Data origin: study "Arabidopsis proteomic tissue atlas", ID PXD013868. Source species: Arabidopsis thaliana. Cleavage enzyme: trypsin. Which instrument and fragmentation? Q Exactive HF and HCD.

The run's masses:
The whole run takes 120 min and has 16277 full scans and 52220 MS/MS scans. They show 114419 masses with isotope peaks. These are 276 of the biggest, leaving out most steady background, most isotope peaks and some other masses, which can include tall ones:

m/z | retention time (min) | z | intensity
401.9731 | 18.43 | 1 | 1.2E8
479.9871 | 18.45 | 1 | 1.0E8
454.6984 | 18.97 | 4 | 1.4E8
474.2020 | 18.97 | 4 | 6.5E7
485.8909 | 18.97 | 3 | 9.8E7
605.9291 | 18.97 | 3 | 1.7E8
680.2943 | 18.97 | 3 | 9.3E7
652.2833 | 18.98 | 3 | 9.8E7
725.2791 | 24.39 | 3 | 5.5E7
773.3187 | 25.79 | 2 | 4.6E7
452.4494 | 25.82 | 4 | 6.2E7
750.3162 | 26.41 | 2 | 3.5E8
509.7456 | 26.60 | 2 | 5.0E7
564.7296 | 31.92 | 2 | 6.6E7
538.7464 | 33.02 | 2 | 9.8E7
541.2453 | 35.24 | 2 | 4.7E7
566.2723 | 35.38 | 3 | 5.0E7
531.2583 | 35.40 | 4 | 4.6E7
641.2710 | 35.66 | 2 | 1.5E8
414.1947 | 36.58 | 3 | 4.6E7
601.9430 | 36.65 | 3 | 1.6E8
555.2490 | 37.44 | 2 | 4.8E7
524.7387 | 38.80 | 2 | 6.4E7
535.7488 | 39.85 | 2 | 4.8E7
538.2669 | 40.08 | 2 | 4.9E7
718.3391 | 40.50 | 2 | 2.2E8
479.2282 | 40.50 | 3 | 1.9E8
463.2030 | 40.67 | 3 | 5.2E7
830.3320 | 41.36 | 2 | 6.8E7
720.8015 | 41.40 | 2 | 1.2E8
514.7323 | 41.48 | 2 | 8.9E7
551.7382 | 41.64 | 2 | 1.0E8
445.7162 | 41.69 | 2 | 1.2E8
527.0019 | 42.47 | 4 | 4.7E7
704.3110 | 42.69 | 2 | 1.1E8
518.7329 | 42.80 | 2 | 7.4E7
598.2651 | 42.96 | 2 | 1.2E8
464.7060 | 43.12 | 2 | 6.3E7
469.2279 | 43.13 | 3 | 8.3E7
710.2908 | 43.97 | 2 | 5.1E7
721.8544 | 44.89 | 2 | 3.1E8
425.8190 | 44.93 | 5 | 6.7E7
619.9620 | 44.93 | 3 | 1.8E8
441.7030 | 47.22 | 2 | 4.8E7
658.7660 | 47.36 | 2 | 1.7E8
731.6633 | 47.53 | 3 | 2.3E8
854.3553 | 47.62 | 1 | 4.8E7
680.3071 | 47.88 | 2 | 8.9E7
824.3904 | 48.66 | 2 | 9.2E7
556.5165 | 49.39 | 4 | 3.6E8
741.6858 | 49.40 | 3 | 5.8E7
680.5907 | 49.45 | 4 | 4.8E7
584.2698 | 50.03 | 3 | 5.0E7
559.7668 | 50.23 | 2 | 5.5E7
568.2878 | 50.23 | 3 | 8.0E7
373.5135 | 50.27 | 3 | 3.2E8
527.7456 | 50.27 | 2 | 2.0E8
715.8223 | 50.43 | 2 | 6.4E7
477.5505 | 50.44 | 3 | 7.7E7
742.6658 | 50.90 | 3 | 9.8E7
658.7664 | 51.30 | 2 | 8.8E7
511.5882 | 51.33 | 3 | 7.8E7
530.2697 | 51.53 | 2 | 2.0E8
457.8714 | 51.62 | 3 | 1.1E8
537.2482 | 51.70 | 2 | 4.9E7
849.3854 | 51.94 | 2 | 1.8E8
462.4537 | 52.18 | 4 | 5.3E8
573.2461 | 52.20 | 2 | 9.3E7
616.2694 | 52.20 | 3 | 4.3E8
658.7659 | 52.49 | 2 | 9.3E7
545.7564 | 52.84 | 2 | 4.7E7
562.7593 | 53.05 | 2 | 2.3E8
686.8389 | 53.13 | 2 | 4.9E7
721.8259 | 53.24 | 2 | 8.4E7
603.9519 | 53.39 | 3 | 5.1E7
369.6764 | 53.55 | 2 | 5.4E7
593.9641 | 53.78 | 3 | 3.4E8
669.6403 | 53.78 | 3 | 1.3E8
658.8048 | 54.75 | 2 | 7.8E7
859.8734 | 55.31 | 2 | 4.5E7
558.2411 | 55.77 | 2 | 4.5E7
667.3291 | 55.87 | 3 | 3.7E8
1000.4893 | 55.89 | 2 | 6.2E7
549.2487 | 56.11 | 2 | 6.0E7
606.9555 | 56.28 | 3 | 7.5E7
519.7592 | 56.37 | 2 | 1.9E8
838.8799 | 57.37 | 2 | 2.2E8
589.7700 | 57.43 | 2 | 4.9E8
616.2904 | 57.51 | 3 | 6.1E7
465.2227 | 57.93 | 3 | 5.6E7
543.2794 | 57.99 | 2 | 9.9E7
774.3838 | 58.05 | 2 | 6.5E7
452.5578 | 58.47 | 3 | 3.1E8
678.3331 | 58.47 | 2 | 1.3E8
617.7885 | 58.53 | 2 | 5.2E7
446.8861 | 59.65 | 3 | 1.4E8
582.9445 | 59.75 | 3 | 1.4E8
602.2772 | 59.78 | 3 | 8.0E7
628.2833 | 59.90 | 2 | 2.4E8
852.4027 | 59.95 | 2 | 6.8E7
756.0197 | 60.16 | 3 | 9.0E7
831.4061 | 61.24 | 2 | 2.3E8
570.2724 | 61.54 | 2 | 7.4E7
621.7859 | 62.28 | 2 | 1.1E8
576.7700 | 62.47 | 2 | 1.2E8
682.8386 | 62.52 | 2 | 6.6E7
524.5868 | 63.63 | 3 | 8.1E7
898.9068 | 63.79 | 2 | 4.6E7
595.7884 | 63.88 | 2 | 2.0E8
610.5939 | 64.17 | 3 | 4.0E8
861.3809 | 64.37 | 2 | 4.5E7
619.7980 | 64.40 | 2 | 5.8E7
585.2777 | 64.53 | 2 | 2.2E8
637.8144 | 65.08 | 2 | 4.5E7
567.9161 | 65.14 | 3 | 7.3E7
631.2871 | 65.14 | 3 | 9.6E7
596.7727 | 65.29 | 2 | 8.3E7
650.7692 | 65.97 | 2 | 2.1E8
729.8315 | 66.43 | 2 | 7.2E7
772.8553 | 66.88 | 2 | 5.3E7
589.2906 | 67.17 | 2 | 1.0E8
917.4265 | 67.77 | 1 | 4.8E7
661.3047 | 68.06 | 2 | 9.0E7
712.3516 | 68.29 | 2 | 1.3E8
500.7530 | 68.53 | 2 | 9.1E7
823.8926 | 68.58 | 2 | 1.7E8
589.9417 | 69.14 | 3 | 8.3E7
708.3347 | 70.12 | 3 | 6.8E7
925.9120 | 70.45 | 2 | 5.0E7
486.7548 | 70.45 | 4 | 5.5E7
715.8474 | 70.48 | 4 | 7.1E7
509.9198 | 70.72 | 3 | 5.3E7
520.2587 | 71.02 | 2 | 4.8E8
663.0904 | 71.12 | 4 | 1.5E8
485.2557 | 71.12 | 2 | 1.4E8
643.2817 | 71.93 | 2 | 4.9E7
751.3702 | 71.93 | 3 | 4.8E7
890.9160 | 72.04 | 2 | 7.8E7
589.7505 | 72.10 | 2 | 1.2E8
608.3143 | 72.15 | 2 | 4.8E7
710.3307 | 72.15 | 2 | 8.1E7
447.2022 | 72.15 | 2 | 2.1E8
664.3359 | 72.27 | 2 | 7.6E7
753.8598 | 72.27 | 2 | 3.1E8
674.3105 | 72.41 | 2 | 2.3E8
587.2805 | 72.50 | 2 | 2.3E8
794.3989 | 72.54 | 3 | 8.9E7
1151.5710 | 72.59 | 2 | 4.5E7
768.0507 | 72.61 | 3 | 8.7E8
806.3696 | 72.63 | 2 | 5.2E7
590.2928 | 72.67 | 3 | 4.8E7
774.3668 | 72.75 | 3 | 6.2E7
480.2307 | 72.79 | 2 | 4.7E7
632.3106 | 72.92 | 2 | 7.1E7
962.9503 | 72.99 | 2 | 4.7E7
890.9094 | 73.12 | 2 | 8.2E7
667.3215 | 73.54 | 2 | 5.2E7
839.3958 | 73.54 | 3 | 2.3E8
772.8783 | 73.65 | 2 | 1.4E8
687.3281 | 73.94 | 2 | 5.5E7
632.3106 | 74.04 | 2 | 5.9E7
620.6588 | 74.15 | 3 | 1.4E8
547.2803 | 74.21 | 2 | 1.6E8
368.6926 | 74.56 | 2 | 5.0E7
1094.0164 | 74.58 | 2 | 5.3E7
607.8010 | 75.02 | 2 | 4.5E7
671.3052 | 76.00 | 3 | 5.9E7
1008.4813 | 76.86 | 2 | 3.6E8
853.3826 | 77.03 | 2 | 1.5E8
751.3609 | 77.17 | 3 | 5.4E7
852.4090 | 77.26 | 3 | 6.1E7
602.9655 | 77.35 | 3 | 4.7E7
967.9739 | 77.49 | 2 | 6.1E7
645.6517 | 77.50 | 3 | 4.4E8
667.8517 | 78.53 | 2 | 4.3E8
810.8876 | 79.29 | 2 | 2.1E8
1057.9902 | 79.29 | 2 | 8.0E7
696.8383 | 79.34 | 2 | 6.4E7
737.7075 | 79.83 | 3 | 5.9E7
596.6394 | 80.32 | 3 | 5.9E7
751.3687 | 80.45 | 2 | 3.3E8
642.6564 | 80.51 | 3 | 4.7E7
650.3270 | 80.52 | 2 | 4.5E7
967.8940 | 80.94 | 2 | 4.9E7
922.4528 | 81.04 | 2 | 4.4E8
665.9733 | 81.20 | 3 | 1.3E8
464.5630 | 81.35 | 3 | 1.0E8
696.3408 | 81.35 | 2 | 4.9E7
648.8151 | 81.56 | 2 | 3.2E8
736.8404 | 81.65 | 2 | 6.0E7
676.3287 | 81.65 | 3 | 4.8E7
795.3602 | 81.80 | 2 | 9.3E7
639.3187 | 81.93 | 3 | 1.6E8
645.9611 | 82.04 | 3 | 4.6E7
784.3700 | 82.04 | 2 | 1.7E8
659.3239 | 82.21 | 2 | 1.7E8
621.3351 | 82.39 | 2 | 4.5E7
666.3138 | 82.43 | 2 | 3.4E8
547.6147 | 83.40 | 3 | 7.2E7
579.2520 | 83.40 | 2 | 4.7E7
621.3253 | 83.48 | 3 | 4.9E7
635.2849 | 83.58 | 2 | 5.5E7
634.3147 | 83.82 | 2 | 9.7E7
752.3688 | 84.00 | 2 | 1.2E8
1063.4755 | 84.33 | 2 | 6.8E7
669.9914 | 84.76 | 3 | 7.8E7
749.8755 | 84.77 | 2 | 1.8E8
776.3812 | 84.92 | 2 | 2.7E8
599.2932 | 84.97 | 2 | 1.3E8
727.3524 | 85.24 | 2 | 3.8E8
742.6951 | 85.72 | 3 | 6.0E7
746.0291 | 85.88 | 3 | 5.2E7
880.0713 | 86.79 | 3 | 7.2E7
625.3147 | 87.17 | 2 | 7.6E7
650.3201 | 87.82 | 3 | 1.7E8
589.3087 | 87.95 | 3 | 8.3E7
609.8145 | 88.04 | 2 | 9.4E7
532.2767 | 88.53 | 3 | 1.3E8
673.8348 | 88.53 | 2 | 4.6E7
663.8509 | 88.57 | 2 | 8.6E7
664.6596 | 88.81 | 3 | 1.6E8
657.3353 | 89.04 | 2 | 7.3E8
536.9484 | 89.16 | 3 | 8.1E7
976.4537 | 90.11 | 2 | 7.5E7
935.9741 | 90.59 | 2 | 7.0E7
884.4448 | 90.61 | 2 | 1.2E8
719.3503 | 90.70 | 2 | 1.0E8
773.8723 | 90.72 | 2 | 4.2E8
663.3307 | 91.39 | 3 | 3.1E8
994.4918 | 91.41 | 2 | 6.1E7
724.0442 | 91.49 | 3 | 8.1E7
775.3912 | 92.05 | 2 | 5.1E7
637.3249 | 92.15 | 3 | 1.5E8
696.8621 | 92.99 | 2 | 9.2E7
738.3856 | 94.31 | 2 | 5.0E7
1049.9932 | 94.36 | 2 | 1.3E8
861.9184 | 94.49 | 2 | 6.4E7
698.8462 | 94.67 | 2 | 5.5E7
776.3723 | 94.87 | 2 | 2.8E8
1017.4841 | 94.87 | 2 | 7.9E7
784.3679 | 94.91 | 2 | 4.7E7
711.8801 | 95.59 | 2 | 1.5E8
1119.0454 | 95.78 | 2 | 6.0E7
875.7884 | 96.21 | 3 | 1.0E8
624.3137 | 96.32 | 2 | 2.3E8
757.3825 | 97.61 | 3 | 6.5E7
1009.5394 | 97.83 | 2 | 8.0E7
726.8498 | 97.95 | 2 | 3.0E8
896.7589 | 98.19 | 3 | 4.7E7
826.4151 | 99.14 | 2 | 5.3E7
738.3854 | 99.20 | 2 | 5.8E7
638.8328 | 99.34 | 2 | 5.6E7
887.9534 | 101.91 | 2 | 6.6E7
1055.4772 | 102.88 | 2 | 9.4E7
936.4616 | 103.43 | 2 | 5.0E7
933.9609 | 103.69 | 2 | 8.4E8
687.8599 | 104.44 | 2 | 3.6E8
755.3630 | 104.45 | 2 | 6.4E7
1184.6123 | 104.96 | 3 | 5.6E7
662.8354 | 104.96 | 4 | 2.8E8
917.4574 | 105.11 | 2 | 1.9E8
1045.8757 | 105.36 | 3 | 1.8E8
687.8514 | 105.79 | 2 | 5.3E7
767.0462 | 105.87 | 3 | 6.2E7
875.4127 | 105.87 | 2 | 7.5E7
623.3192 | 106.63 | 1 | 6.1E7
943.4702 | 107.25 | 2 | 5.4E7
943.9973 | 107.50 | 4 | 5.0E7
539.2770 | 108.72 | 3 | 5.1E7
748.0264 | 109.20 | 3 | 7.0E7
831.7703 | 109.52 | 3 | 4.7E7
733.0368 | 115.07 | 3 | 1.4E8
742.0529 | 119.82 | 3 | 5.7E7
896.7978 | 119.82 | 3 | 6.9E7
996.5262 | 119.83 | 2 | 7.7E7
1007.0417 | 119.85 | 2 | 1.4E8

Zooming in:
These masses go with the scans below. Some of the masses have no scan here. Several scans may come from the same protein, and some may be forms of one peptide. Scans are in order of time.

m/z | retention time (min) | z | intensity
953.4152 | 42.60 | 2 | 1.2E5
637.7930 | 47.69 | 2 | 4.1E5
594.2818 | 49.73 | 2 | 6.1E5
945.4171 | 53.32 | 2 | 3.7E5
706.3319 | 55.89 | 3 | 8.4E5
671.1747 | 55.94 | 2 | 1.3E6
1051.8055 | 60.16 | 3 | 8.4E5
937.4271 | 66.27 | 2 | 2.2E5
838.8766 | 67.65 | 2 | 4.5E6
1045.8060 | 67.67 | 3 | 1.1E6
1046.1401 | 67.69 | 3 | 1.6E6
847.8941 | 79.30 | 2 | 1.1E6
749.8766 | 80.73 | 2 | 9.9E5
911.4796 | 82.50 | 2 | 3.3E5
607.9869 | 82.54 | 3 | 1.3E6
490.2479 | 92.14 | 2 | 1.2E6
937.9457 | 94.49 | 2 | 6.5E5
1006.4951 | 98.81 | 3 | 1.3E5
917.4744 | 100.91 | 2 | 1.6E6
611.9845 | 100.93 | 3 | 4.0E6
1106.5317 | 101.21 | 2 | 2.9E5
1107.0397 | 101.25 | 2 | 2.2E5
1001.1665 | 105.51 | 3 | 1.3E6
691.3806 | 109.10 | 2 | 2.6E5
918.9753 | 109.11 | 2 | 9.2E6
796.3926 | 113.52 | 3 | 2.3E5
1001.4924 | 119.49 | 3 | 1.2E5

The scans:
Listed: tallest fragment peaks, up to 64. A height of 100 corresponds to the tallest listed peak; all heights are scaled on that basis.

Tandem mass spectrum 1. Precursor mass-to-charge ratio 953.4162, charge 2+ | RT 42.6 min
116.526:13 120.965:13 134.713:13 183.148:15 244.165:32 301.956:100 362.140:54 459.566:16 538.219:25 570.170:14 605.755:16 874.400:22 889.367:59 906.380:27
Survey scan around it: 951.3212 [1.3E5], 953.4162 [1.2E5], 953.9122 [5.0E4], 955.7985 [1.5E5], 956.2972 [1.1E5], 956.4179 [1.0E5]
Rank 1: VDM[Oxidation]PLGQDQPAAEDEM[Oxidation]K (confidence 60%)
Source protein: Type I inositol polyphosphate 5-phosphatase 12 (IP5P12, O80560), if the peptide is right
Annotated peaks: {"y8-NH3": 889.367, "b3": 362.140, "y8": 906.380, "y4": 538.219}

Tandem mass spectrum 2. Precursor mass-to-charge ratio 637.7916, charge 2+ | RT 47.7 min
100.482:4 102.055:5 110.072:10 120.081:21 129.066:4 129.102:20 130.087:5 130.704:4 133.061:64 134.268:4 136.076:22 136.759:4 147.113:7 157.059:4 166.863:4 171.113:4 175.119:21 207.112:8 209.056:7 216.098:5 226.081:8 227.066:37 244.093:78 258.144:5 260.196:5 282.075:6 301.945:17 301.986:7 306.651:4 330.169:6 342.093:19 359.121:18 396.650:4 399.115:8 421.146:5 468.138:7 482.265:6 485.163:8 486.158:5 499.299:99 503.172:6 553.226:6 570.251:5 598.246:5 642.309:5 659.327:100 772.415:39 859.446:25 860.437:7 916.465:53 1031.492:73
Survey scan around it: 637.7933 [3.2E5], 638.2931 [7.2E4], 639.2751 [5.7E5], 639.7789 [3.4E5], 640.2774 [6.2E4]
Rank 1: DQDGSIC[Carbamidomethyl]PNIR (confidence 99%)
Source protein: Acyl-coenzyme A oxidase 3, peroxisomal (ACX3, P0CZ23)
Annotated peaks: {"y5": 659.327, "y4": 499.299, "b2": 244.093, "y9": 1031.492, "y8": 916.465, "y6": 772.415, "b2-NH3": 227.066, "y7": 859.446, "y1": 175.119, "b3-NH3": 342.093, "b3": 359.121, "b2-H2O": 226.081, "b5-H2O": 485.163, "b4-NH3": 399.115, "b5": 503.172, "y5 2+": 330.169, "internal-GSI": 258.144, "y5-NH3": 642.309, "a2": 216.098, "b6-H2O": 598.246}

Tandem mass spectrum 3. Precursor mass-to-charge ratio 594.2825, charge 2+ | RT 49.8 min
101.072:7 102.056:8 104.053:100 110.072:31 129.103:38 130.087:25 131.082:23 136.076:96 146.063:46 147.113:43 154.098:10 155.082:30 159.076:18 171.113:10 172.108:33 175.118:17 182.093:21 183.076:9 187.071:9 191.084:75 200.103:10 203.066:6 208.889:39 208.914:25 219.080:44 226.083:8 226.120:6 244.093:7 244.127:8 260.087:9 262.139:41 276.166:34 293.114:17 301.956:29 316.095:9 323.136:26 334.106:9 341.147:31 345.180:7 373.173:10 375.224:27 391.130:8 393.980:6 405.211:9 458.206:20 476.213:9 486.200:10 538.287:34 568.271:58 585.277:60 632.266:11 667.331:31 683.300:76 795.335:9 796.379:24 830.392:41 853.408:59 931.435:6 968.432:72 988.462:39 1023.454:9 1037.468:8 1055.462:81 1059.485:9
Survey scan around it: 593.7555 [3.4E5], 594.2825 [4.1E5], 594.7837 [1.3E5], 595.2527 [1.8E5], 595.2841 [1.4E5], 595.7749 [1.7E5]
Rank 1: QAGTYEYLDK (confidence 99%)
Source protein: Glutamate-1-semialdehyde 2,1-aminomutase 1, chloroplastic (GSA1, P42799)
Annotated peaks: {"imm. Y": 136.076, "precursor-H2O 2+": 585.277, "y1": 147.113, "y2": 262.139, "y6": 830.392, "y8": 988.462, "y1-H2O": 129.103, "y4": 538.287, "a2": 172.108, "b4-NH3": 341.147, "y5": 667.331, "y3": 375.224, "y1-NH3": 130.087, "b2-H2O": 182.093, "b6-H2O": 632.266, "b2": 200.103, "b2-NH3": 183.076, "b7-H2O": 795.335, "y2-H2O": 244.127, "imm. E": 102.056, "a1": 101.072, "y7": 931.435}
Another precursor seems to contribute: MSDGLDYETR (2+, m/z 593.75): y1 175.118, b2 219.080, y2 276.166, b3 334.106, b4 391.130, y3 405.211, y4 568.271, y5 683.300, y6 796.379, y7 853.408, y8 968.432, y9 1055.462

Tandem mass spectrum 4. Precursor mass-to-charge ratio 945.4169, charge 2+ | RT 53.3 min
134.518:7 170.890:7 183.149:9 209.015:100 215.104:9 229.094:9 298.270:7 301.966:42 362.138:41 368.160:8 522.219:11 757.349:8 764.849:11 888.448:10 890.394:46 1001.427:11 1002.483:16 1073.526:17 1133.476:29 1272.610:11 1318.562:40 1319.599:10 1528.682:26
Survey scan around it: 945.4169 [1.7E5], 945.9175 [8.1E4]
Rank 1: VDM[Oxidation]PLGQDQPAAEDEMK (confidence 90%)
Source protein: Type I inositol polyphosphate 5-phosphatase 12 (IP5P12, O80560)
Annotated peaks: {"y8": 890.394, "b3": 362.138, "y12": 1318.562, "y10": 1133.476, "y14": 1528.682, "y14 2+": 764.849, "y9-NH3": 1001.427, "y4": 522.219, "b2": 215.104, "b7": 757.349}

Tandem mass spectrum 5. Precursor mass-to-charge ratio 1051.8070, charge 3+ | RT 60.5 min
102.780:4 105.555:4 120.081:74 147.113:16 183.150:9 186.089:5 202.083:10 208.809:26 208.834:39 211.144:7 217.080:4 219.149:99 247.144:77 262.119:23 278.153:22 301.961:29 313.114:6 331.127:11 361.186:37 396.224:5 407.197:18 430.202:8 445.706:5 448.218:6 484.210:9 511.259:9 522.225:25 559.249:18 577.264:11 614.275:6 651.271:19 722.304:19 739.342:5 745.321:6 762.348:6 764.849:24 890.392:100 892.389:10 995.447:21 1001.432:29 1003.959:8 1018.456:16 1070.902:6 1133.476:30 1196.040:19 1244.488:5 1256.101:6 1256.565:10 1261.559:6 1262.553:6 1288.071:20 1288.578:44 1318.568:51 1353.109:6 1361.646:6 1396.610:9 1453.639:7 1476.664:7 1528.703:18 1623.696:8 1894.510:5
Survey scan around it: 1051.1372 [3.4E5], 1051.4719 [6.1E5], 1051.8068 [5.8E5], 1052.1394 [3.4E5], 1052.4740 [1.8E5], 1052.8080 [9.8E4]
Rank 1: VFNSEGQTENRVDM[Oxidation]PLGQDQPAAEDEMK via the M+2 peak (confidence 95%) / VFNSEGQTEN[Deamidated]RVDM[Oxidation]PLGQDQPAAEDEMK via the M+1 peak (confidence 5%)
Deamidation and a 13C precursor both add about 1 Da.
Source protein: Type I inositol polyphosphate 5-phosphatase 12 (IP5P12, O80560)
Annotated peaks, taking the likeliest candidate: {"y8": 890.392, "a2": 219.149, "b2": 247.144, "imm. F": 120.081, "y12": 1318.568, "y23 2+ 13C": 1288.578, "b3": 361.186, "y10": 1133.476, "y9-NH3": 1001.432, "y4": 522.225, "y14 2+": 764.849, "internal-FN": 262.119, "y2": 278.153, "y23 2+": 1288.071, "y6": 722.304, "y5": 651.271, "y14": 1528.703, "y3": 407.197, "b5-H2O": 559.249, "y1": 147.113, "y9": 1018.456, "b5": 577.264, "internal-NSE": 331.127, "internal-NS": 202.083, "internal-PL-CO": 183.150, "b4-H2O": 430.202, "b14": 1623.696, "b13": 1476.664, "internal-PL": 211.144, "b11": 1262.553, "b4": 448.218, "y11": 1261.559, "internal-NSE-H2O": 313.114, "b7-NH3": 745.321, "b12": 1361.646, "b7": 762.348, "internal-GQ": 186.089, "y11-NH3": 1244.488, "y8 2+": 445.706, "internal-PLGQ": 396.224, "internal-SE": 217.080}

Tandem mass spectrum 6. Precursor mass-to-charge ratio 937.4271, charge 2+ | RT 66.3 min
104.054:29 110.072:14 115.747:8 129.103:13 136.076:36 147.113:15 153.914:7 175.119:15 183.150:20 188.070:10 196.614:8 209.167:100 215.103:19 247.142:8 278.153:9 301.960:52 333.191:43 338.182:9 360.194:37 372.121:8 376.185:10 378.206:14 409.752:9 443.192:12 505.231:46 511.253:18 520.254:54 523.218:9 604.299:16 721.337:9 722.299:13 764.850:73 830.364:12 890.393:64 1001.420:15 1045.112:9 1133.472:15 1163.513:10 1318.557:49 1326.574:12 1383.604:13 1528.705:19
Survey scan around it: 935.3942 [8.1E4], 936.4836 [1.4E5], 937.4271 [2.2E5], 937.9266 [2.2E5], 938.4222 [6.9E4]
Relative to scan 4, this peptide measures about 15.98 Da lighter. Shared peaks include scan 4's b2, y8, y10, y12, y14 and y14 2+.
Rank 1: VDMPLGQDQPAAEDEMK (confidence 90%)
Source protein: Type I inositol polyphosphate 5-phosphatase 12 (IP5P12, O80560)
Annotated peaks: {"y14 2+": 764.850, "y8": 890.393, "y12": 1318.557, "imm. M": 104.054, "y14": 1528.705, "b2": 215.103, "internal-PLGQD": 511.253, "y10": 1133.472, "y9-NH3": 1001.420, "y1": 147.113, "y6": 722.299, "y1-H2O": 129.103, "y15 2+": 830.364, "b4": 443.192, "y2": 278.153}

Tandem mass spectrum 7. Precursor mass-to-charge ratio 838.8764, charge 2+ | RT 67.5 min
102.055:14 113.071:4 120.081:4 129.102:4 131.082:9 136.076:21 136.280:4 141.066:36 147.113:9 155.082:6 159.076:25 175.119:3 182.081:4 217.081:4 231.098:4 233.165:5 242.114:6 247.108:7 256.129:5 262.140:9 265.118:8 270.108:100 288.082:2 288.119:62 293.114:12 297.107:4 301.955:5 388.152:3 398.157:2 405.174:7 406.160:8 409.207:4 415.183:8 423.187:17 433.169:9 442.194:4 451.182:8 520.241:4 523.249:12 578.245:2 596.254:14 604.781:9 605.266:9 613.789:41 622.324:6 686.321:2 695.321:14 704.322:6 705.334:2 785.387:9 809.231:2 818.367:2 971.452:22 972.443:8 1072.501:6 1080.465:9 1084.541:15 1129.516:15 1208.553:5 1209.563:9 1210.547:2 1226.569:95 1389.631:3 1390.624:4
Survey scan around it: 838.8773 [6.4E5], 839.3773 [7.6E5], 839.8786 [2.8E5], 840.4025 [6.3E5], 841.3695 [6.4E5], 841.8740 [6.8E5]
Rank 1: GTEYPGTGEYVNFDK (confidence 99%)
Source protein: Peptide methionine sulfoxide reductase B3 (MSRB3, Q9M0Z6)
Annotated peaks: {"b3-H2O": 270.108, "y11": 1226.569, "b3": 288.119, "y11 2+": 613.789, "b2-H2O": 141.066, "b2": 159.076, "y8": 971.452, "imm. Y": 136.076, "a4": 423.187, "y10": 1129.516, "y12 2+": 695.321, "imm. E": 102.055, "y4": 523.249, "internal-EY": 293.114, "y2": 262.140, "y11-H2O 2+": 604.781, "b4-H2O": 433.169, "y1": 147.113, "y6": 785.387, "a2": 131.082, "internal-EY-CO": 265.118, "b4": 451.182, "y9": 1072.501, "y5": 622.324, "internal-PG": 155.082, "y11-H2O": 1208.553, "internal-PGT": 256.129, "imm. F": 120.081, "internal-PGTGE": 442.194, "y3": 409.207, "y1-H2O": 129.102, "y12 13C": 1390.624, "internal-TE": 231.098, "y12": 1389.631, "y12-H2O 2+": 686.321}

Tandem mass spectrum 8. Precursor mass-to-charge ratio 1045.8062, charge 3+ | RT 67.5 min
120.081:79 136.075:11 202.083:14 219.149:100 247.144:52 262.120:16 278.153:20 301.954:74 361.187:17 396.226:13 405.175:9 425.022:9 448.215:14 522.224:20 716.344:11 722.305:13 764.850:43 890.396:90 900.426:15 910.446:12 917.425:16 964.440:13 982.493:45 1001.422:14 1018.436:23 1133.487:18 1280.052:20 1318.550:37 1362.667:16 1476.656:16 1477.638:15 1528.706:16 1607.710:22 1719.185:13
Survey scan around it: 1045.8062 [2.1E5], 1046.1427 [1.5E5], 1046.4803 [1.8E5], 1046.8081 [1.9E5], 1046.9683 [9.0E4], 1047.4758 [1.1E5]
Compared with scan 6, this peptide measures about 1261.56 Da heavier. Recurring here: scan 6's y2, y6, y8, y10, y12, y14 and y14 2+. Shifted by that mass: scan 6's b2 to 1476.656 (b13 here).
Rank 1: VFNSEGQTENRVDMPLGQDQPAAEDEMK (confidence 90%)
Source protein: Type I inositol polyphosphate 5-phosphatase 12 (IP5P12, O80560)
Annotated peaks: {"a2": 219.149, "y8": 890.396, "imm. F": 120.081, "b2": 247.144, "y14 2+": 764.850, "y12": 1318.550, "y9": 1018.436, "b14": 1607.710, "y23 2+": 1280.052, "y2": 278.153, "y4": 522.224, "y10": 1133.487, "b3": 361.187, "internal-FN": 262.120, "y14": 1528.706, "b13": 1476.656, "b16-H2O 2+": 900.426, "b4": 448.215, "internal-NS": 202.083, "y9-NH3": 1001.422, "internal-PLGQ": 396.226, "y6": 722.305}

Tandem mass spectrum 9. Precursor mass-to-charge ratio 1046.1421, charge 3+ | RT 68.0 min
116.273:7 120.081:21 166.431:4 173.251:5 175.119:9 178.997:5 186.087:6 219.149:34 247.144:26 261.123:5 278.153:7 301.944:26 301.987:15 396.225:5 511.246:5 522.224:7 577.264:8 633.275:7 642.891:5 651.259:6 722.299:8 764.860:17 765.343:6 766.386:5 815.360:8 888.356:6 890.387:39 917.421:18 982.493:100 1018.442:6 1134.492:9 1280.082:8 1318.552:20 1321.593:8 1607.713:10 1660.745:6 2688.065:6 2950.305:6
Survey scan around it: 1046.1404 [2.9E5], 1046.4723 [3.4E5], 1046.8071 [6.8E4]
Rank 1: VFNSEGQTENRVDMPLGQDQPAAEDEMK via the M+1 peak (confidence 90%)
Source protein: Type I inositol polyphosphate 5-phosphatase 12 (IP5P12, O80560)
Annotated peaks: {"y8": 890.387, "a2": 219.149, "b2": 247.144, "imm. F": 120.081, "y12": 1318.552, "y14 2+": 764.860, "b14": 1607.713, "y6": 722.299, "b5": 577.264, "y23 2+": 1280.082, "y2": 278.153, "y4": 522.224, "y9": 1018.442, "internal-GQ": 186.087, "y5": 651.259, "internal-PLGQ": 396.225, "y2-NH3": 261.123}

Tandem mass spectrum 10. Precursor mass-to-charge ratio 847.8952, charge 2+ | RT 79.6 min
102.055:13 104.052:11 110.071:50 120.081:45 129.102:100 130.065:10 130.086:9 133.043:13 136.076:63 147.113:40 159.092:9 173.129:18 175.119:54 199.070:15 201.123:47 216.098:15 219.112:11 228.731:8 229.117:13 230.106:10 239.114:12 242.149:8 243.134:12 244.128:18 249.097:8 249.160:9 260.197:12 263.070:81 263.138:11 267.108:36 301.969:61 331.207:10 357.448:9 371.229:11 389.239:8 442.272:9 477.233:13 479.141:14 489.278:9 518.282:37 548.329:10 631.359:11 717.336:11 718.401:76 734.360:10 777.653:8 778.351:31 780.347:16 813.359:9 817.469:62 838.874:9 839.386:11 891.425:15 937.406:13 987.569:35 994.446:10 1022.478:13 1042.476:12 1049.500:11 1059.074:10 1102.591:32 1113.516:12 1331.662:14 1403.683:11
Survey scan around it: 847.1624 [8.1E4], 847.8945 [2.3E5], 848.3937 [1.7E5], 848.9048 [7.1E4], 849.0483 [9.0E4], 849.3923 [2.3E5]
Rank 1: M[Oxidation]DTDNDGIVSIEELK (confidence 99%)
Source protein: Calcium-dependent protein kinase 13 (CPK13, Q8W4I7)
Annotated peaks: {"y1-H2O": 129.102, "b2": 263.070, "y6": 718.401, "y7": 817.469, "y1": 147.113, "y4": 518.282, "y9": 987.569, "y10": 1102.591, "b2-CH4SO": 199.070, "y12": 1331.662, "b4": 479.141, "imm. E": 102.055, "y2": 260.197, "precursor-NH3 2+": 839.386, "y5": 631.359, "y3-H2O": 371.229, "imm. M": 104.052, "y1-NH3": 130.086, "precursor-H2O 2+": 838.874, "y3": 389.239}

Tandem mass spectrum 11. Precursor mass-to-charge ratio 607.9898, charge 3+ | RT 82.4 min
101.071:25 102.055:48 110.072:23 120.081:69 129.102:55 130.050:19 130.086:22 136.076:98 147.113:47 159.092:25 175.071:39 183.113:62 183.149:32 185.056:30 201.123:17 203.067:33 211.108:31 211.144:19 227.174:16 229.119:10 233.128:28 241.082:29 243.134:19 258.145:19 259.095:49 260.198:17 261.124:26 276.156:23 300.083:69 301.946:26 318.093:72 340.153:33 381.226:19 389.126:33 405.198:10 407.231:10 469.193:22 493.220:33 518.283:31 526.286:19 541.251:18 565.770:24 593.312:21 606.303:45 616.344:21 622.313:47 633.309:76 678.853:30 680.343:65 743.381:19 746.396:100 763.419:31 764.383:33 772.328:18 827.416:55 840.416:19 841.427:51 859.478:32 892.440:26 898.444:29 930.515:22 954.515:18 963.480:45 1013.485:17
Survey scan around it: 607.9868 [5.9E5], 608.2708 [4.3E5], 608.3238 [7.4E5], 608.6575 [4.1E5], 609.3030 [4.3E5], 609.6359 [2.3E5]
Rank 1: KLYETEQALLDLEEK (confidence 99%)
Source protein: Kinesin-like protein KIN-5A (KIN5A, F4IIS5)
Annotated peaks: {"y6": 746.396, "imm. Y": 136.076, "y5": 633.309, "y1-H2O": 129.102, "imm. E": 102.055, "y1": 147.113, "b8": 963.480, "b6": 764.383, "y7": 859.478, "y4": 518.283, "b7": 892.440, "imm. Q": 101.071, "y2": 276.156, "y8": 930.515, "y1-NH3": 130.086, "y2-H2O": 258.145, "y3": 405.198}

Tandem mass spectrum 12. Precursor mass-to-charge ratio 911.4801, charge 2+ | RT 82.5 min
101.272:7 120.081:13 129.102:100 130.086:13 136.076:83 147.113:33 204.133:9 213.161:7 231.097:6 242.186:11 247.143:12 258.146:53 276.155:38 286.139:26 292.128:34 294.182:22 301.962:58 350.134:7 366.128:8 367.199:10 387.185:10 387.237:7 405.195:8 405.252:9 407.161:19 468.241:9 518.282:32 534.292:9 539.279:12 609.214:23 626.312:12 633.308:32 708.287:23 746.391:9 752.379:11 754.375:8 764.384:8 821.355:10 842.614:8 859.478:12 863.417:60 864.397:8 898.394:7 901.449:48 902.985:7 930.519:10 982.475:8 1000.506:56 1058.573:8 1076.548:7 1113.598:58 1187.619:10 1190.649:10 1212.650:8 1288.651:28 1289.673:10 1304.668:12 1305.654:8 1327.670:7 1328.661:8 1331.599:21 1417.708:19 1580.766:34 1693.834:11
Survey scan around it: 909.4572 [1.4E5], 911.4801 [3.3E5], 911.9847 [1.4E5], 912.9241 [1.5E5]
Same neutral mass as scan 11, in a different charge state and at about the same time. Recurring here: scan 11's y1, y2, y3, y4, y5, y6, y7 and y8.
Rank 1: KLYETEQALLDLEEK (confidence 99%)
Source protein: Kinesin-like protein KIN-5A (KIN5A, F4IIS5)
Annotated peaks: {"y1-H2O": 129.102, "imm. Y": 136.076, "y2-H2O": 258.146, "y2": 276.155, "y13": 1580.766, "y1": 147.113, "y4": 518.282, "y5": 633.308, "y11": 1288.651, "y12": 1417.708, "y1-NH3": 130.086, "b11": 1304.668, "y7": 859.478, "y14": 1693.834, "b2": 242.186, "y10": 1187.619, "y3-H2O": 387.185, "y8": 930.519, "b3": 405.252, "b4": 534.292, "y6": 746.391, "y9": 1058.573, "y3": 405.195, "b6": 764.384, "b3-H2O": 387.237}

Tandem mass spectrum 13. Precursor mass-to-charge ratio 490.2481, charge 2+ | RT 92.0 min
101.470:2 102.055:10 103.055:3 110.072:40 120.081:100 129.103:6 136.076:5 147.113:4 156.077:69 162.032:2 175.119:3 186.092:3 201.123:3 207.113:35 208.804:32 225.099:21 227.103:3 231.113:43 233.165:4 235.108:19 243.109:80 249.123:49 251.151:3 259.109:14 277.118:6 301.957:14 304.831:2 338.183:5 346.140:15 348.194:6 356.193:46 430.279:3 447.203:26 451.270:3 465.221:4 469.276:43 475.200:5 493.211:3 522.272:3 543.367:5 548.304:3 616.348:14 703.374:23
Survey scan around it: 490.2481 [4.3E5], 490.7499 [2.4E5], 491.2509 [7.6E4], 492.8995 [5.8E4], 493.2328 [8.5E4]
Rank 1: EFSFLLSH (confidence 99%)
Source protein: Acyl-coenzyme A oxidase 3, peroxisomal (ACX3, P0CZ23) (or a close relative)
Annotated peaks: {"imm. F": 120.081, "y2": 243.109, "y1": 156.077, "a2": 249.123, "y3": 356.193, "y4": 469.276, "imm. H": 110.072, "internal-FS-CO": 207.113, "y6": 703.374, "y2-H2O": 225.099, "internal-FS": 235.108, "b3-H2O": 346.140, "y5": 616.348, "b2-H2O": 259.109, "a1": 102.055, "internal-SFL": 348.194, "b2": 277.118, "y3-H2O": 338.183, "b4-H2O": 493.211, "y4-H2O": 451.270, "internal-LS": 201.123}

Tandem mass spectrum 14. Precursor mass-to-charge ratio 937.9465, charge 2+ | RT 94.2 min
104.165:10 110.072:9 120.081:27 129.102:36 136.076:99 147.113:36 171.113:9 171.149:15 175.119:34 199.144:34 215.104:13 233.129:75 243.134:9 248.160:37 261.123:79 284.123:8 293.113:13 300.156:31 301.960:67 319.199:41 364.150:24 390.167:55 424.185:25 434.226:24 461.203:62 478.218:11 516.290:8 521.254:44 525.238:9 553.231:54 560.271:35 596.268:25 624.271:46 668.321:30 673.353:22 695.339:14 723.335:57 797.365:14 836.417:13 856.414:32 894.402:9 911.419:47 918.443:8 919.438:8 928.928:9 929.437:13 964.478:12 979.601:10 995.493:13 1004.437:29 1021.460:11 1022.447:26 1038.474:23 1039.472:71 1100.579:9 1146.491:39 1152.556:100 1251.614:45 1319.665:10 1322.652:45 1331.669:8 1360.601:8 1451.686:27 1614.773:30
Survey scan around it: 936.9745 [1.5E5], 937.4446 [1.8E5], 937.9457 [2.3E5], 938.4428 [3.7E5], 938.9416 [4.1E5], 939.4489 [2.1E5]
Rank 1: YPYEAVLQNEFSDATK (confidence 99%)
Source protein: ABC transporter G family member 1 (ABCG1, O80946)
Annotated peaks: {"y10": 1152.556, "imm. Y": 136.076, "b2": 261.123, "a2": 233.129, "y9": 1039.472, "internal-PYEA": 461.203, "b6": 723.335, "internal-PYE": 390.167, "b4": 553.231, "y8": 911.419, "b5": 624.271, "y12": 1322.652, "y11": 1251.614, "y5": 521.254, "y3": 319.199, "y2": 248.160, "y1-H2O": 129.102, "y1": 147.113, "internal-PYEAV": 560.271, "y15 2+": 856.414, "internal-EAV": 300.156, "y14": 1614.773, "y6": 668.321, "imm. F": 120.081, "y13": 1451.686, "y9-NH3": 1022.447, "b3": 424.185, "a5": 596.268, "internal-YEA": 364.150, "y4": 434.226, "internal-PYEAVL": 673.353, "y7": 797.365, "a6": 695.339, "b7": 836.417, "internal-YE": 293.113, "precursor-NH3 2+": 929.437, "b8": 964.478, "y9-H2O": 1021.460, "precursor-H2O 2+": 928.928, "a4": 525.238, "internal-AV": 171.113}

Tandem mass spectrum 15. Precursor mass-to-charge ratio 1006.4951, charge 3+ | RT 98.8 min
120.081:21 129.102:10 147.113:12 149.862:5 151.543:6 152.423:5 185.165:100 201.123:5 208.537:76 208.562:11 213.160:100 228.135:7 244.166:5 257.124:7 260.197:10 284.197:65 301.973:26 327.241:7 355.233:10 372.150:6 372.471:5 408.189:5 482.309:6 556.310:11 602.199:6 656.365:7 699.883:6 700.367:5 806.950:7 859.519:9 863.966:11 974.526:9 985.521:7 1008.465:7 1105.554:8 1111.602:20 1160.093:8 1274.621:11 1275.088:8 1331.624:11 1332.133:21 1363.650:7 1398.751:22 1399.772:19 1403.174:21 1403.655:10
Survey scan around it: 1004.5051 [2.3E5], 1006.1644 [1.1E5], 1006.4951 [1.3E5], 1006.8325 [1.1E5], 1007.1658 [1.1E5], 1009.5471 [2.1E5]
Rank 1: IVAAN[Deamidated]DDDSM[Oxidation]ELNTISSIHDSTLGQLLK (confidence 35%) / IVAANDDDSM[Oxidation]ELN[Deamidated]TISSIHDSTLGQLLK (confidence 35%) / IVAANDDDSM[Oxidation]ELNTISSIHDSTLGQLLK via the M+1 peak (confidence 10%)
Source protein: ABC transporter G family member 1 (ABCG1, O80946), if the peptide is right
Annotated peaks, taking the likeliest candidate: {"a2": 185.165, "b2": 213.160, "b3": 284.197, "y13": 1398.751, "y26 2+": 1403.174, "y24 2+": 1332.133, "y10": 1111.602, "y1": 147.113, "y10 2+": 556.310, "y23 2+": 1274.621, "y16 2+": 863.966, "b4": 355.233, "y2": 260.197, "y1-H2O": 129.102, "y8": 859.519, "y12 2+": 656.365, "a4": 327.241, "y15 2+": 806.950, "internal-LN": 228.135, "y13 2+": 699.883, "internal-IS": 201.123}

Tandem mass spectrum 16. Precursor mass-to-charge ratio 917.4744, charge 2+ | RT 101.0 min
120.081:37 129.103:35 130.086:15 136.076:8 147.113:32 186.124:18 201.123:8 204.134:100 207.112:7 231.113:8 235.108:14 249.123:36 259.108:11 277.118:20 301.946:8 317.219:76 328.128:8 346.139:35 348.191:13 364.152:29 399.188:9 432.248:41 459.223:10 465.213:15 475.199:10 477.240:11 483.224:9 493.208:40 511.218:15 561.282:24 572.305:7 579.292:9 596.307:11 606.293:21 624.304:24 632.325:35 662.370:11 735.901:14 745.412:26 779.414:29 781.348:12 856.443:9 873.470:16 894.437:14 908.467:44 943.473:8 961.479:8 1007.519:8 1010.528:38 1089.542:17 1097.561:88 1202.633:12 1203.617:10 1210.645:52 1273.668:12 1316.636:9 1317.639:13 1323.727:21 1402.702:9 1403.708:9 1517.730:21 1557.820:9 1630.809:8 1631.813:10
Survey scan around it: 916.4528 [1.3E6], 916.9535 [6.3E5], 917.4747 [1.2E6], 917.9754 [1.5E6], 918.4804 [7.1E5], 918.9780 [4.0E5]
Relative to scan 13, the neutral mass is about 854.45 Da heavier. Shared peaks include scan 13's b2. Moved by the same mass: scan 13's y1 to 1010.528 (y9 here), y2 to 1097.561 (y10 here), y3 to 1210.645 (y11 here), y4 to 1323.727 (y12 here), y6 to 1557.820 (y14 here).
Rank 1: EFSFLLSHQLAEDLGK (confidence 99%)
Source protein: Acyl-coenzyme A oxidase 3, peroxisomal (ACX3, P0CZ23) (or a close relative)
Annotated peaks: {"y2": 204.134, "y10": 1097.561, "y3": 317.219, "y11": 1210.645, "precursor-H2O 2+": 908.467, "y4": 432.248, "b4-H2O": 493.208, "y9": 1010.528, "imm. F": 120.081, "a2": 249.123, "y6": 632.325, "b3-H2O": 346.139, "y1-H2O": 129.103, "y1": 147.113, "b3": 364.152, "y14 2+": 779.414, "y7": 745.412, "b5": 624.304, "b5-H2O": 606.293, "y12": 1323.727, "b13": 1517.730, "b2": 277.118, "y2-H2O": 186.124, "b9": 1089.542, "y8": 873.470, "b4": 511.218, "y1-NH3": 130.086, "internal-FS": 235.108, "y13 2+": 735.901, "internal-SFL": 348.191, "b10": 1202.633, "b11": 1273.668, "a5": 596.307, "b2-H2O": 259.108, "y12 2+": 662.370, "b14 13C": 1631.813, "b12 13C": 1403.708, "y14": 1557.820, "b12": 1402.702, "y8-NH3": 856.443, "a4": 483.224, "internal-LS": 201.123, "b8-H2O": 943.473, "b14": 1630.809, "b8": 961.479, "internal-FS-CO": 207.112}

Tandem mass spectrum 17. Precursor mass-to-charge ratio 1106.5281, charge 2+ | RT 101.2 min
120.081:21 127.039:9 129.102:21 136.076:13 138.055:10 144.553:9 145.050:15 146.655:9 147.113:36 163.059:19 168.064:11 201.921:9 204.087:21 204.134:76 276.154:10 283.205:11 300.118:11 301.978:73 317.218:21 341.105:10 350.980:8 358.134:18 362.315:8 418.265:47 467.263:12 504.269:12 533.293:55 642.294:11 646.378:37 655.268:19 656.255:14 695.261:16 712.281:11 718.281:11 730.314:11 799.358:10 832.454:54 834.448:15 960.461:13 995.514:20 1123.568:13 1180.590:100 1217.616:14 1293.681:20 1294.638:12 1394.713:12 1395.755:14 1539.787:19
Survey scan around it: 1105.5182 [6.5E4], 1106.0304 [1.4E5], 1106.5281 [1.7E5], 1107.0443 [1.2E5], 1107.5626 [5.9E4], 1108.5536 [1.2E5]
Rank 1: ESVGGNEGSTIGQYWIDTIGK via the M+1 peak (confidence 90%) / ESVGGN[Deamidated]EGSTIGQYWIDTIGK (confidence 10%)
Deamidation and a 13C precursor both add about 1 Da.
Source protein: Type I inositol polyphosphate 5-phosphatase 12 (IP5P12, O80560)
Annotated peaks, taking the likeliest candidate: {"y10": 1180.590, "y2": 204.134, "y5": 533.293, "y7": 832.454, "y4": 418.265, "y6": 646.378, "y1": 147.113, "y1-H2O": 129.102, "y3": 317.218, "y8": 995.514, "y11": 1293.681, "b7-H2O": 655.268, "internal-GGNE": 358.134, "b7-NH3": 656.255, "y9": 1123.568, "imm. Y": 136.076, "y12": 1394.713, "b8-H2O": 712.281}

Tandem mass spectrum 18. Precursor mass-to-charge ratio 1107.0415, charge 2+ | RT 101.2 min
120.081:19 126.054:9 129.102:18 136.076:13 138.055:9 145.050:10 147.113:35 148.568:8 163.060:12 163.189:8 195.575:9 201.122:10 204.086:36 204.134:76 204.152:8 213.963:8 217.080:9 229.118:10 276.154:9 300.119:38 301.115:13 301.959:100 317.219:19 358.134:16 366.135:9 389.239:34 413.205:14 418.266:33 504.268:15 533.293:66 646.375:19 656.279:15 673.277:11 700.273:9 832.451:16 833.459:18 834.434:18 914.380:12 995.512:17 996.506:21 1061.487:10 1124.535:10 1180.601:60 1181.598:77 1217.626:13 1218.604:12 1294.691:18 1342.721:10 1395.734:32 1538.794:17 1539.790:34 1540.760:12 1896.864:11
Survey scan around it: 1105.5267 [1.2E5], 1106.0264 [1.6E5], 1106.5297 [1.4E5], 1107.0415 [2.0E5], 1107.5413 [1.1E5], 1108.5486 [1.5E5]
Rank 1: ESVGGNEGSTIGQYWIDTIGK via the M+2 peak (confidence 98%)
Source protein: Type I inositol polyphosphate 5-phosphatase 12 (IP5P12, O80560)
Annotated peaks: {"y10 13C": 1181.598, "y2": 204.134, "y5": 533.293, "y10": 1180.601, "y1": 147.113, "y14 13C": 1539.790, "y4": 418.266, "y6": 646.375, "y3": 317.219, "y1-H2O": 129.102, "y7 13C": 833.459, "y14": 1538.794, "y8": 995.512, "y7": 832.451, "internal-GGNE": 358.134, "imm. Y": 136.076, "internal-GNE": 301.115, "b7": 673.277, "b2": 217.080}

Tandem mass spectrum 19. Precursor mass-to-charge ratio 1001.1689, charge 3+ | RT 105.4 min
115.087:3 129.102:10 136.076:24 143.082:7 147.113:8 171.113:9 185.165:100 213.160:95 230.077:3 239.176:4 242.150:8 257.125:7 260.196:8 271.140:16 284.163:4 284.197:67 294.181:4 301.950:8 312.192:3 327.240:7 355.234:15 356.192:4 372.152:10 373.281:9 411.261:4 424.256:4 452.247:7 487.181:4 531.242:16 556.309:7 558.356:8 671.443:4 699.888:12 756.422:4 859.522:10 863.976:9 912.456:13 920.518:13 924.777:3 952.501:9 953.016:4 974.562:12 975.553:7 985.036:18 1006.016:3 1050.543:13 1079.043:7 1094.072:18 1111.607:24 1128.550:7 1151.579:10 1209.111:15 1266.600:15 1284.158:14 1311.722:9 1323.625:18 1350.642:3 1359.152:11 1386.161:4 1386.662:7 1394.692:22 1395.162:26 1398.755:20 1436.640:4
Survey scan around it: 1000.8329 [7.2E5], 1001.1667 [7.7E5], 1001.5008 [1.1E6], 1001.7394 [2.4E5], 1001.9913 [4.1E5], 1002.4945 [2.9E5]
Rank 1: IVAANDDDSMELNTISSIHDSTLGQLLK via the M+1 peak (confidence 98%)
Source protein: ABC transporter G family member 1 (ABCG1, O80946)
Annotated peaks: {"a2": 185.165, "b2": 213.160, "b3": 284.197, "y10": 1111.607, "y26 2+": 1394.692, "y13": 1398.755, "y20 2+": 1094.072, "y18 2+": 985.036, "y24 2+": 1323.625, "b4": 355.234, "y22 2+": 1209.111, "y23 2+": 1266.600, "y19 2+": 1050.543, "y17 2+": 920.518, "y13 2+": 699.888, "y9": 974.562, "y25 2+": 1359.152, "y8": 859.522, "internal-AAND": 372.152, "y21 2+": 1151.579, "y1-H2O": 129.102, "y16 2+": 863.976, "y3": 373.281, "internal-VA": 171.113, "y12": 1311.722, "internal-QL": 242.150, "y2": 260.196, "y1": 147.113, "y5": 558.356, "internal-AA": 143.082, "y26-NH3 2+ 13C": 1386.662, "internal-AAN": 257.125, "b5-NH3": 452.247, "y10 2+": 556.309, "a4": 327.240, "y6": 671.443, "internal-VAAN": 356.192, "y26-NH3 2+": 1386.161, "y14 2+": 756.422, "internal-ND": 230.077, "internal-AA-CO": 115.087, "y25-NH3 2+": 1350.642}

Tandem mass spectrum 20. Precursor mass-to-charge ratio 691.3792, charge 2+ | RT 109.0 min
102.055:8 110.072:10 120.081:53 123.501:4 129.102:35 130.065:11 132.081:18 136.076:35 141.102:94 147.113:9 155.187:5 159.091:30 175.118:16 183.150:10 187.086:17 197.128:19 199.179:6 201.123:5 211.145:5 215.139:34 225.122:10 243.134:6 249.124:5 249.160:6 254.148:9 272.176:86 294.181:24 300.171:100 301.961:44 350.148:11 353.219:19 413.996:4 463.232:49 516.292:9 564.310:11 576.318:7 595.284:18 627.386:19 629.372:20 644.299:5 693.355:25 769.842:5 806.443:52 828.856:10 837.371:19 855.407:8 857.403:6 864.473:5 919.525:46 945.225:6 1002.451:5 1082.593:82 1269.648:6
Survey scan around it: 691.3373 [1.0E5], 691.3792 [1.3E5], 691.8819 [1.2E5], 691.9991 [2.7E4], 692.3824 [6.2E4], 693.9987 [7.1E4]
Rank 1: IWYLLENGVFK (confidence 99%)
Source protein: Acyl-coenzyme A oxidase 3, peroxisomal (ACX3, P0CZ23)
Annotated peaks: {"b2": 300.171, "a2": 272.176, "y9": 1082.593, "imm. F": 120.081, "y7": 806.443, "b3": 463.232, "y8": 919.525, "y1-H2O": 129.102, "imm. Y": 136.076, "internal-LE-CO": 215.139, "imm. W": 159.091, "y6": 693.355, "y2": 294.181, "y5": 564.310, "internal-WY": 350.148, "internal-LE-H2O": 225.122, "y1": 147.113, "imm. E": 102.055, "b4": 576.318, "internal-LE": 243.134}

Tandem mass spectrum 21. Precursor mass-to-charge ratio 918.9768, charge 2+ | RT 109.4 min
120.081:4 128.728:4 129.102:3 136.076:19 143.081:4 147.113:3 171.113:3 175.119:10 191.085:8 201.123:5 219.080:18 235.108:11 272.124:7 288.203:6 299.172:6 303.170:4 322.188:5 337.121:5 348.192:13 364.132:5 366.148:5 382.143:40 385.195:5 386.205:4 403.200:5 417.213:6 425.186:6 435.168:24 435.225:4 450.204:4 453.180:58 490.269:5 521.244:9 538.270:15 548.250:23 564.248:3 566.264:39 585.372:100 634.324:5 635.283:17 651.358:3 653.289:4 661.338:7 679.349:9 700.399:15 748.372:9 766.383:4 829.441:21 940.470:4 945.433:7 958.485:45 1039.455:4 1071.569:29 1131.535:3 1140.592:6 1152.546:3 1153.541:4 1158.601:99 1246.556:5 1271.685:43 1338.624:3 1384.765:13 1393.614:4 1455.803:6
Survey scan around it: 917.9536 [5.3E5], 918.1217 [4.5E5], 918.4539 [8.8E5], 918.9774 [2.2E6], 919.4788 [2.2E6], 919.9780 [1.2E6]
Rank 1: SMYALISLEEDPSLLR (confidence 99%)
Source protein: Acyl-coenzyme A oxidase 3, peroxisomal (ACX3, P0CZ23) (or a close relative)
Annotated peaks: {"y5": 585.372, "y10": 1158.601, "b4": 453.180, "y8": 958.485, "y11": 1271.685, "b3": 382.143, "b5": 566.264, "y9": 1071.569, "b4-H2O": 435.168, "b5-H2O": 548.250, "y7": 829.441, "imm. Y": 136.076, "b2": 219.080, "a5": 538.270, "y6": 700.399, "internal-YAL": 348.192, "y12": 1384.765, "internal-YA": 235.108, "y1": 175.119, "b6": 679.349, "b7-H2O": 748.372, "a2": 191.085, "b6-H2O": 661.338, "y13": 1455.803, "y10-H2O": 1140.592, "y2": 288.203, "a4": 425.186, "b3-H2O": 364.132, "internal-MYA": 366.148, "internal-IS": 201.123, "b7": 766.383, "y8-H2O": 940.470, "a6": 651.358}
Another precursor seems to contribute: IGQFFDSVGTFFSGSDK (2+, m/z 919.93): y1 147.113, b2 171.113, b3 299.172, y9 945.433, y11 1131.535, y12 1246.556

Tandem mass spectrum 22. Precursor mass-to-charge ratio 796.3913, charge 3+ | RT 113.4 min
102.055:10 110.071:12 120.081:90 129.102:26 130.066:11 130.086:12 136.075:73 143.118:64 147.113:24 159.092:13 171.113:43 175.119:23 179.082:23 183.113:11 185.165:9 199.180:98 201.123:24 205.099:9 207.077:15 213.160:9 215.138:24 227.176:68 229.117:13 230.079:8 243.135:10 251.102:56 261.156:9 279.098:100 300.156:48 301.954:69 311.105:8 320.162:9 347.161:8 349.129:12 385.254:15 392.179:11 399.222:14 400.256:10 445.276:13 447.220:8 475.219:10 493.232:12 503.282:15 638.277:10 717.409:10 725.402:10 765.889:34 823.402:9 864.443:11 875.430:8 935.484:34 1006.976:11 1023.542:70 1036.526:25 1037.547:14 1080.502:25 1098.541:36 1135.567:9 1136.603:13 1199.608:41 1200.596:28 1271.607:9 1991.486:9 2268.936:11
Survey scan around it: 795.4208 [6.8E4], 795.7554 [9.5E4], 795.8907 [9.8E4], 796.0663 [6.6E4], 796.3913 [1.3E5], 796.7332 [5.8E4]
Rank 1: LLFGFYDPC[Carbamidomethyl]HLPSNPGWPLR via the M+1 peak (confidence 90%)
Source protein: Ubiquitin-like modifier-activating enzyme atg7 (ATG7, Q94CD5)
Annotated peaks: {"a2": 199.180, "imm. F": 120.081, "imm. Y": 136.075, "y9": 1023.542, "b2": 227.176, "y13 2+": 765.889, "b8-H2O": 935.484, "y18 2+": 1080.502, "y1": 175.119, "y3": 385.254, "imm. W": 159.092, "y10": 1136.603, "imm. H": 110.071, "y17 2+": 1006.976, "y6": 725.402, "y14 2+": 823.402}

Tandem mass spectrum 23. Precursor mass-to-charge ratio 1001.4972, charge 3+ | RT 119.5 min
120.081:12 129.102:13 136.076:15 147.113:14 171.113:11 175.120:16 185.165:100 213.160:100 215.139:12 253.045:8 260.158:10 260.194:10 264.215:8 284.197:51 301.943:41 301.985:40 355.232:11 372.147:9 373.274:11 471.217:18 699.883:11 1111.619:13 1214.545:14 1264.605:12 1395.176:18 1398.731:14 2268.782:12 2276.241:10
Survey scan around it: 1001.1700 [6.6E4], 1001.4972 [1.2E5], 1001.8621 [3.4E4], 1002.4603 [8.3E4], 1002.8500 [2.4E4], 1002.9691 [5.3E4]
Rank 1: IVAANDDDSMELN[Deamidated]TISSIHDSTLGQLLK via the M+1 peak (confidence 40%) / IVAAN[Deamidated]DDDSMELNTISSIHDSTLGQLLK via the M+1 peak (confidence 40%) / IVAANDDDSMELNTISSIHDSTLGQLLK via the M+2 peak (confidence 10%)
Deamidation and a 13C precursor both add about 1 Da.
Source protein: ABC transporter G family member 1 (ABCG1, O80946)
Annotated peaks, taking the likeliest candidate: {"a2": 185.165, "b2": 213.160, "b3": 284.197, "y26 2+": 1395.176, "y13": 1398.731, "y1": 147.113, "y1-H2O": 129.102, "y10": 1111.619, "internal-TI": 215.139, "b4": 355.232, "y13 2+": 699.883, "y3": 373.274, "internal-VA": 171.113, "y2": 260.194}

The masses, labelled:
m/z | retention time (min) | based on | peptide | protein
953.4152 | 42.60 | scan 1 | VDM[Oxidation]PLGQDQPAAEDEM[Oxidation]K (uncertain) | IP5P12, if the peptide is right
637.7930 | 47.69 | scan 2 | DQDGSIC[Carbamidomethyl]PNIR | ACX3
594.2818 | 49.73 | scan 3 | QAGTYEYLDK | GSA1
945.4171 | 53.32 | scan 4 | VDM[Oxidation]PLGQDQPAAEDEMK | IP5P12
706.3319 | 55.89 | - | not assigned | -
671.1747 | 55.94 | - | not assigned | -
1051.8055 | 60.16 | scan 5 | VFNSEGQTENRVDM[Oxidation]PLGQDQPAAEDEMK via the M+2 peak | IP5P12
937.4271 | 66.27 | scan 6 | VDMPLGQDQPAAEDEMK | IP5P12
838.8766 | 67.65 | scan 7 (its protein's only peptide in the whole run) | GTEYPGTGEYVNFDK | MSRB3 (rests on one peptide)
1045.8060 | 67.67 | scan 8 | VFNSEGQTENRVDMPLGQDQPAAEDEMK | IP5P12
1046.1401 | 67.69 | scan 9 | VFNSEGQTENRVDMPLGQDQPAAEDEMK via the M+1 peak | IP5P12
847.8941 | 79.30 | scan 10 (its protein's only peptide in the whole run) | M[Oxidation]DTDNDGIVSIEELK | CPK13 (rests on one peptide)
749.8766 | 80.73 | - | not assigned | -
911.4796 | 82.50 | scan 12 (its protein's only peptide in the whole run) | KLYETEQALLDLEEK | KIN5A (rests on one peptide)
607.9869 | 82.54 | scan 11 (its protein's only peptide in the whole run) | KLYETEQALLDLEEK | KIN5A (rests on one peptide)
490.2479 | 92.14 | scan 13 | EFSFLLSH | ACX3 (or a close relative)
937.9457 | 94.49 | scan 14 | YPYEAVLQNEFSDATK | ABCG1
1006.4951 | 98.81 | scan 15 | IVAAN[Deamidated]DDDSM[Oxidation]ELNTISSIHDSTLGQLLK (only a guess) | ABCG1, if the peptide is right
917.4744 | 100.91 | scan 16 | EFSFLLSHQLAEDLGK | ACX3 (or a close relative)
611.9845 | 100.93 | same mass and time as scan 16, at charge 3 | EFSFLLSHQLAEDLGK | ACX3 (or a close relative)
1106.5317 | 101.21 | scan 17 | ESVGGNEGSTIGQYWIDTIGK via the M+1 peak | IP5P12
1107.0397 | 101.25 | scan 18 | ESVGGNEGSTIGQYWIDTIGK via the M+2 peak | IP5P12
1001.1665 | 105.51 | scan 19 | IVAANDDDSMELNTISSIHDSTLGQLLK via the M+1 peak | ABCG1
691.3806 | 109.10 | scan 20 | IWYLLENGVFK | ACX3
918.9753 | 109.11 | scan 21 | SMYALISLEEDPSLLR | ACX3 (or a close relative)
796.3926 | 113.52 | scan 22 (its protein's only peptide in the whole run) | LLFGFYDPC[Carbamidomethyl]HLPSNPGWPLR via the M+1 peak | ATG7 (rests on one peptide)
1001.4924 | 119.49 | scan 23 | IVAANDDDSMELN[Deamidated]TISSIHDSTLGQLLK via the M+1 peak (uncertain) | ABCG1

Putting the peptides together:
- Scans 2, 13, 16, 20 and 21: 5 peptides of Acyl-coenzyme A oxidase 3, peroxisomal (ACX3, P0CZ23). These scans cover residues 108-118, 261-271, 556-571 and 603-618 of its 675 residues. 3 of the peptides could also come from a close relative.
- Scans 4, 5, 6, 8, 9, 17 and 18: 3 peptides of Type I inositol polyphosphate 5-phosphatase 12 (IP5P12, O80560). These scans cover residues 372-399 and 630-650 of its 1316 residues. Scan 1 may belong here too.
- Scans 14, 19 and 23: 2 peptides of ABC transporter G family member 1 (ABCG1, O80946). These scans cover residues 4-31 and 634-649 of its 740 residues. Scan 15 may belong here too.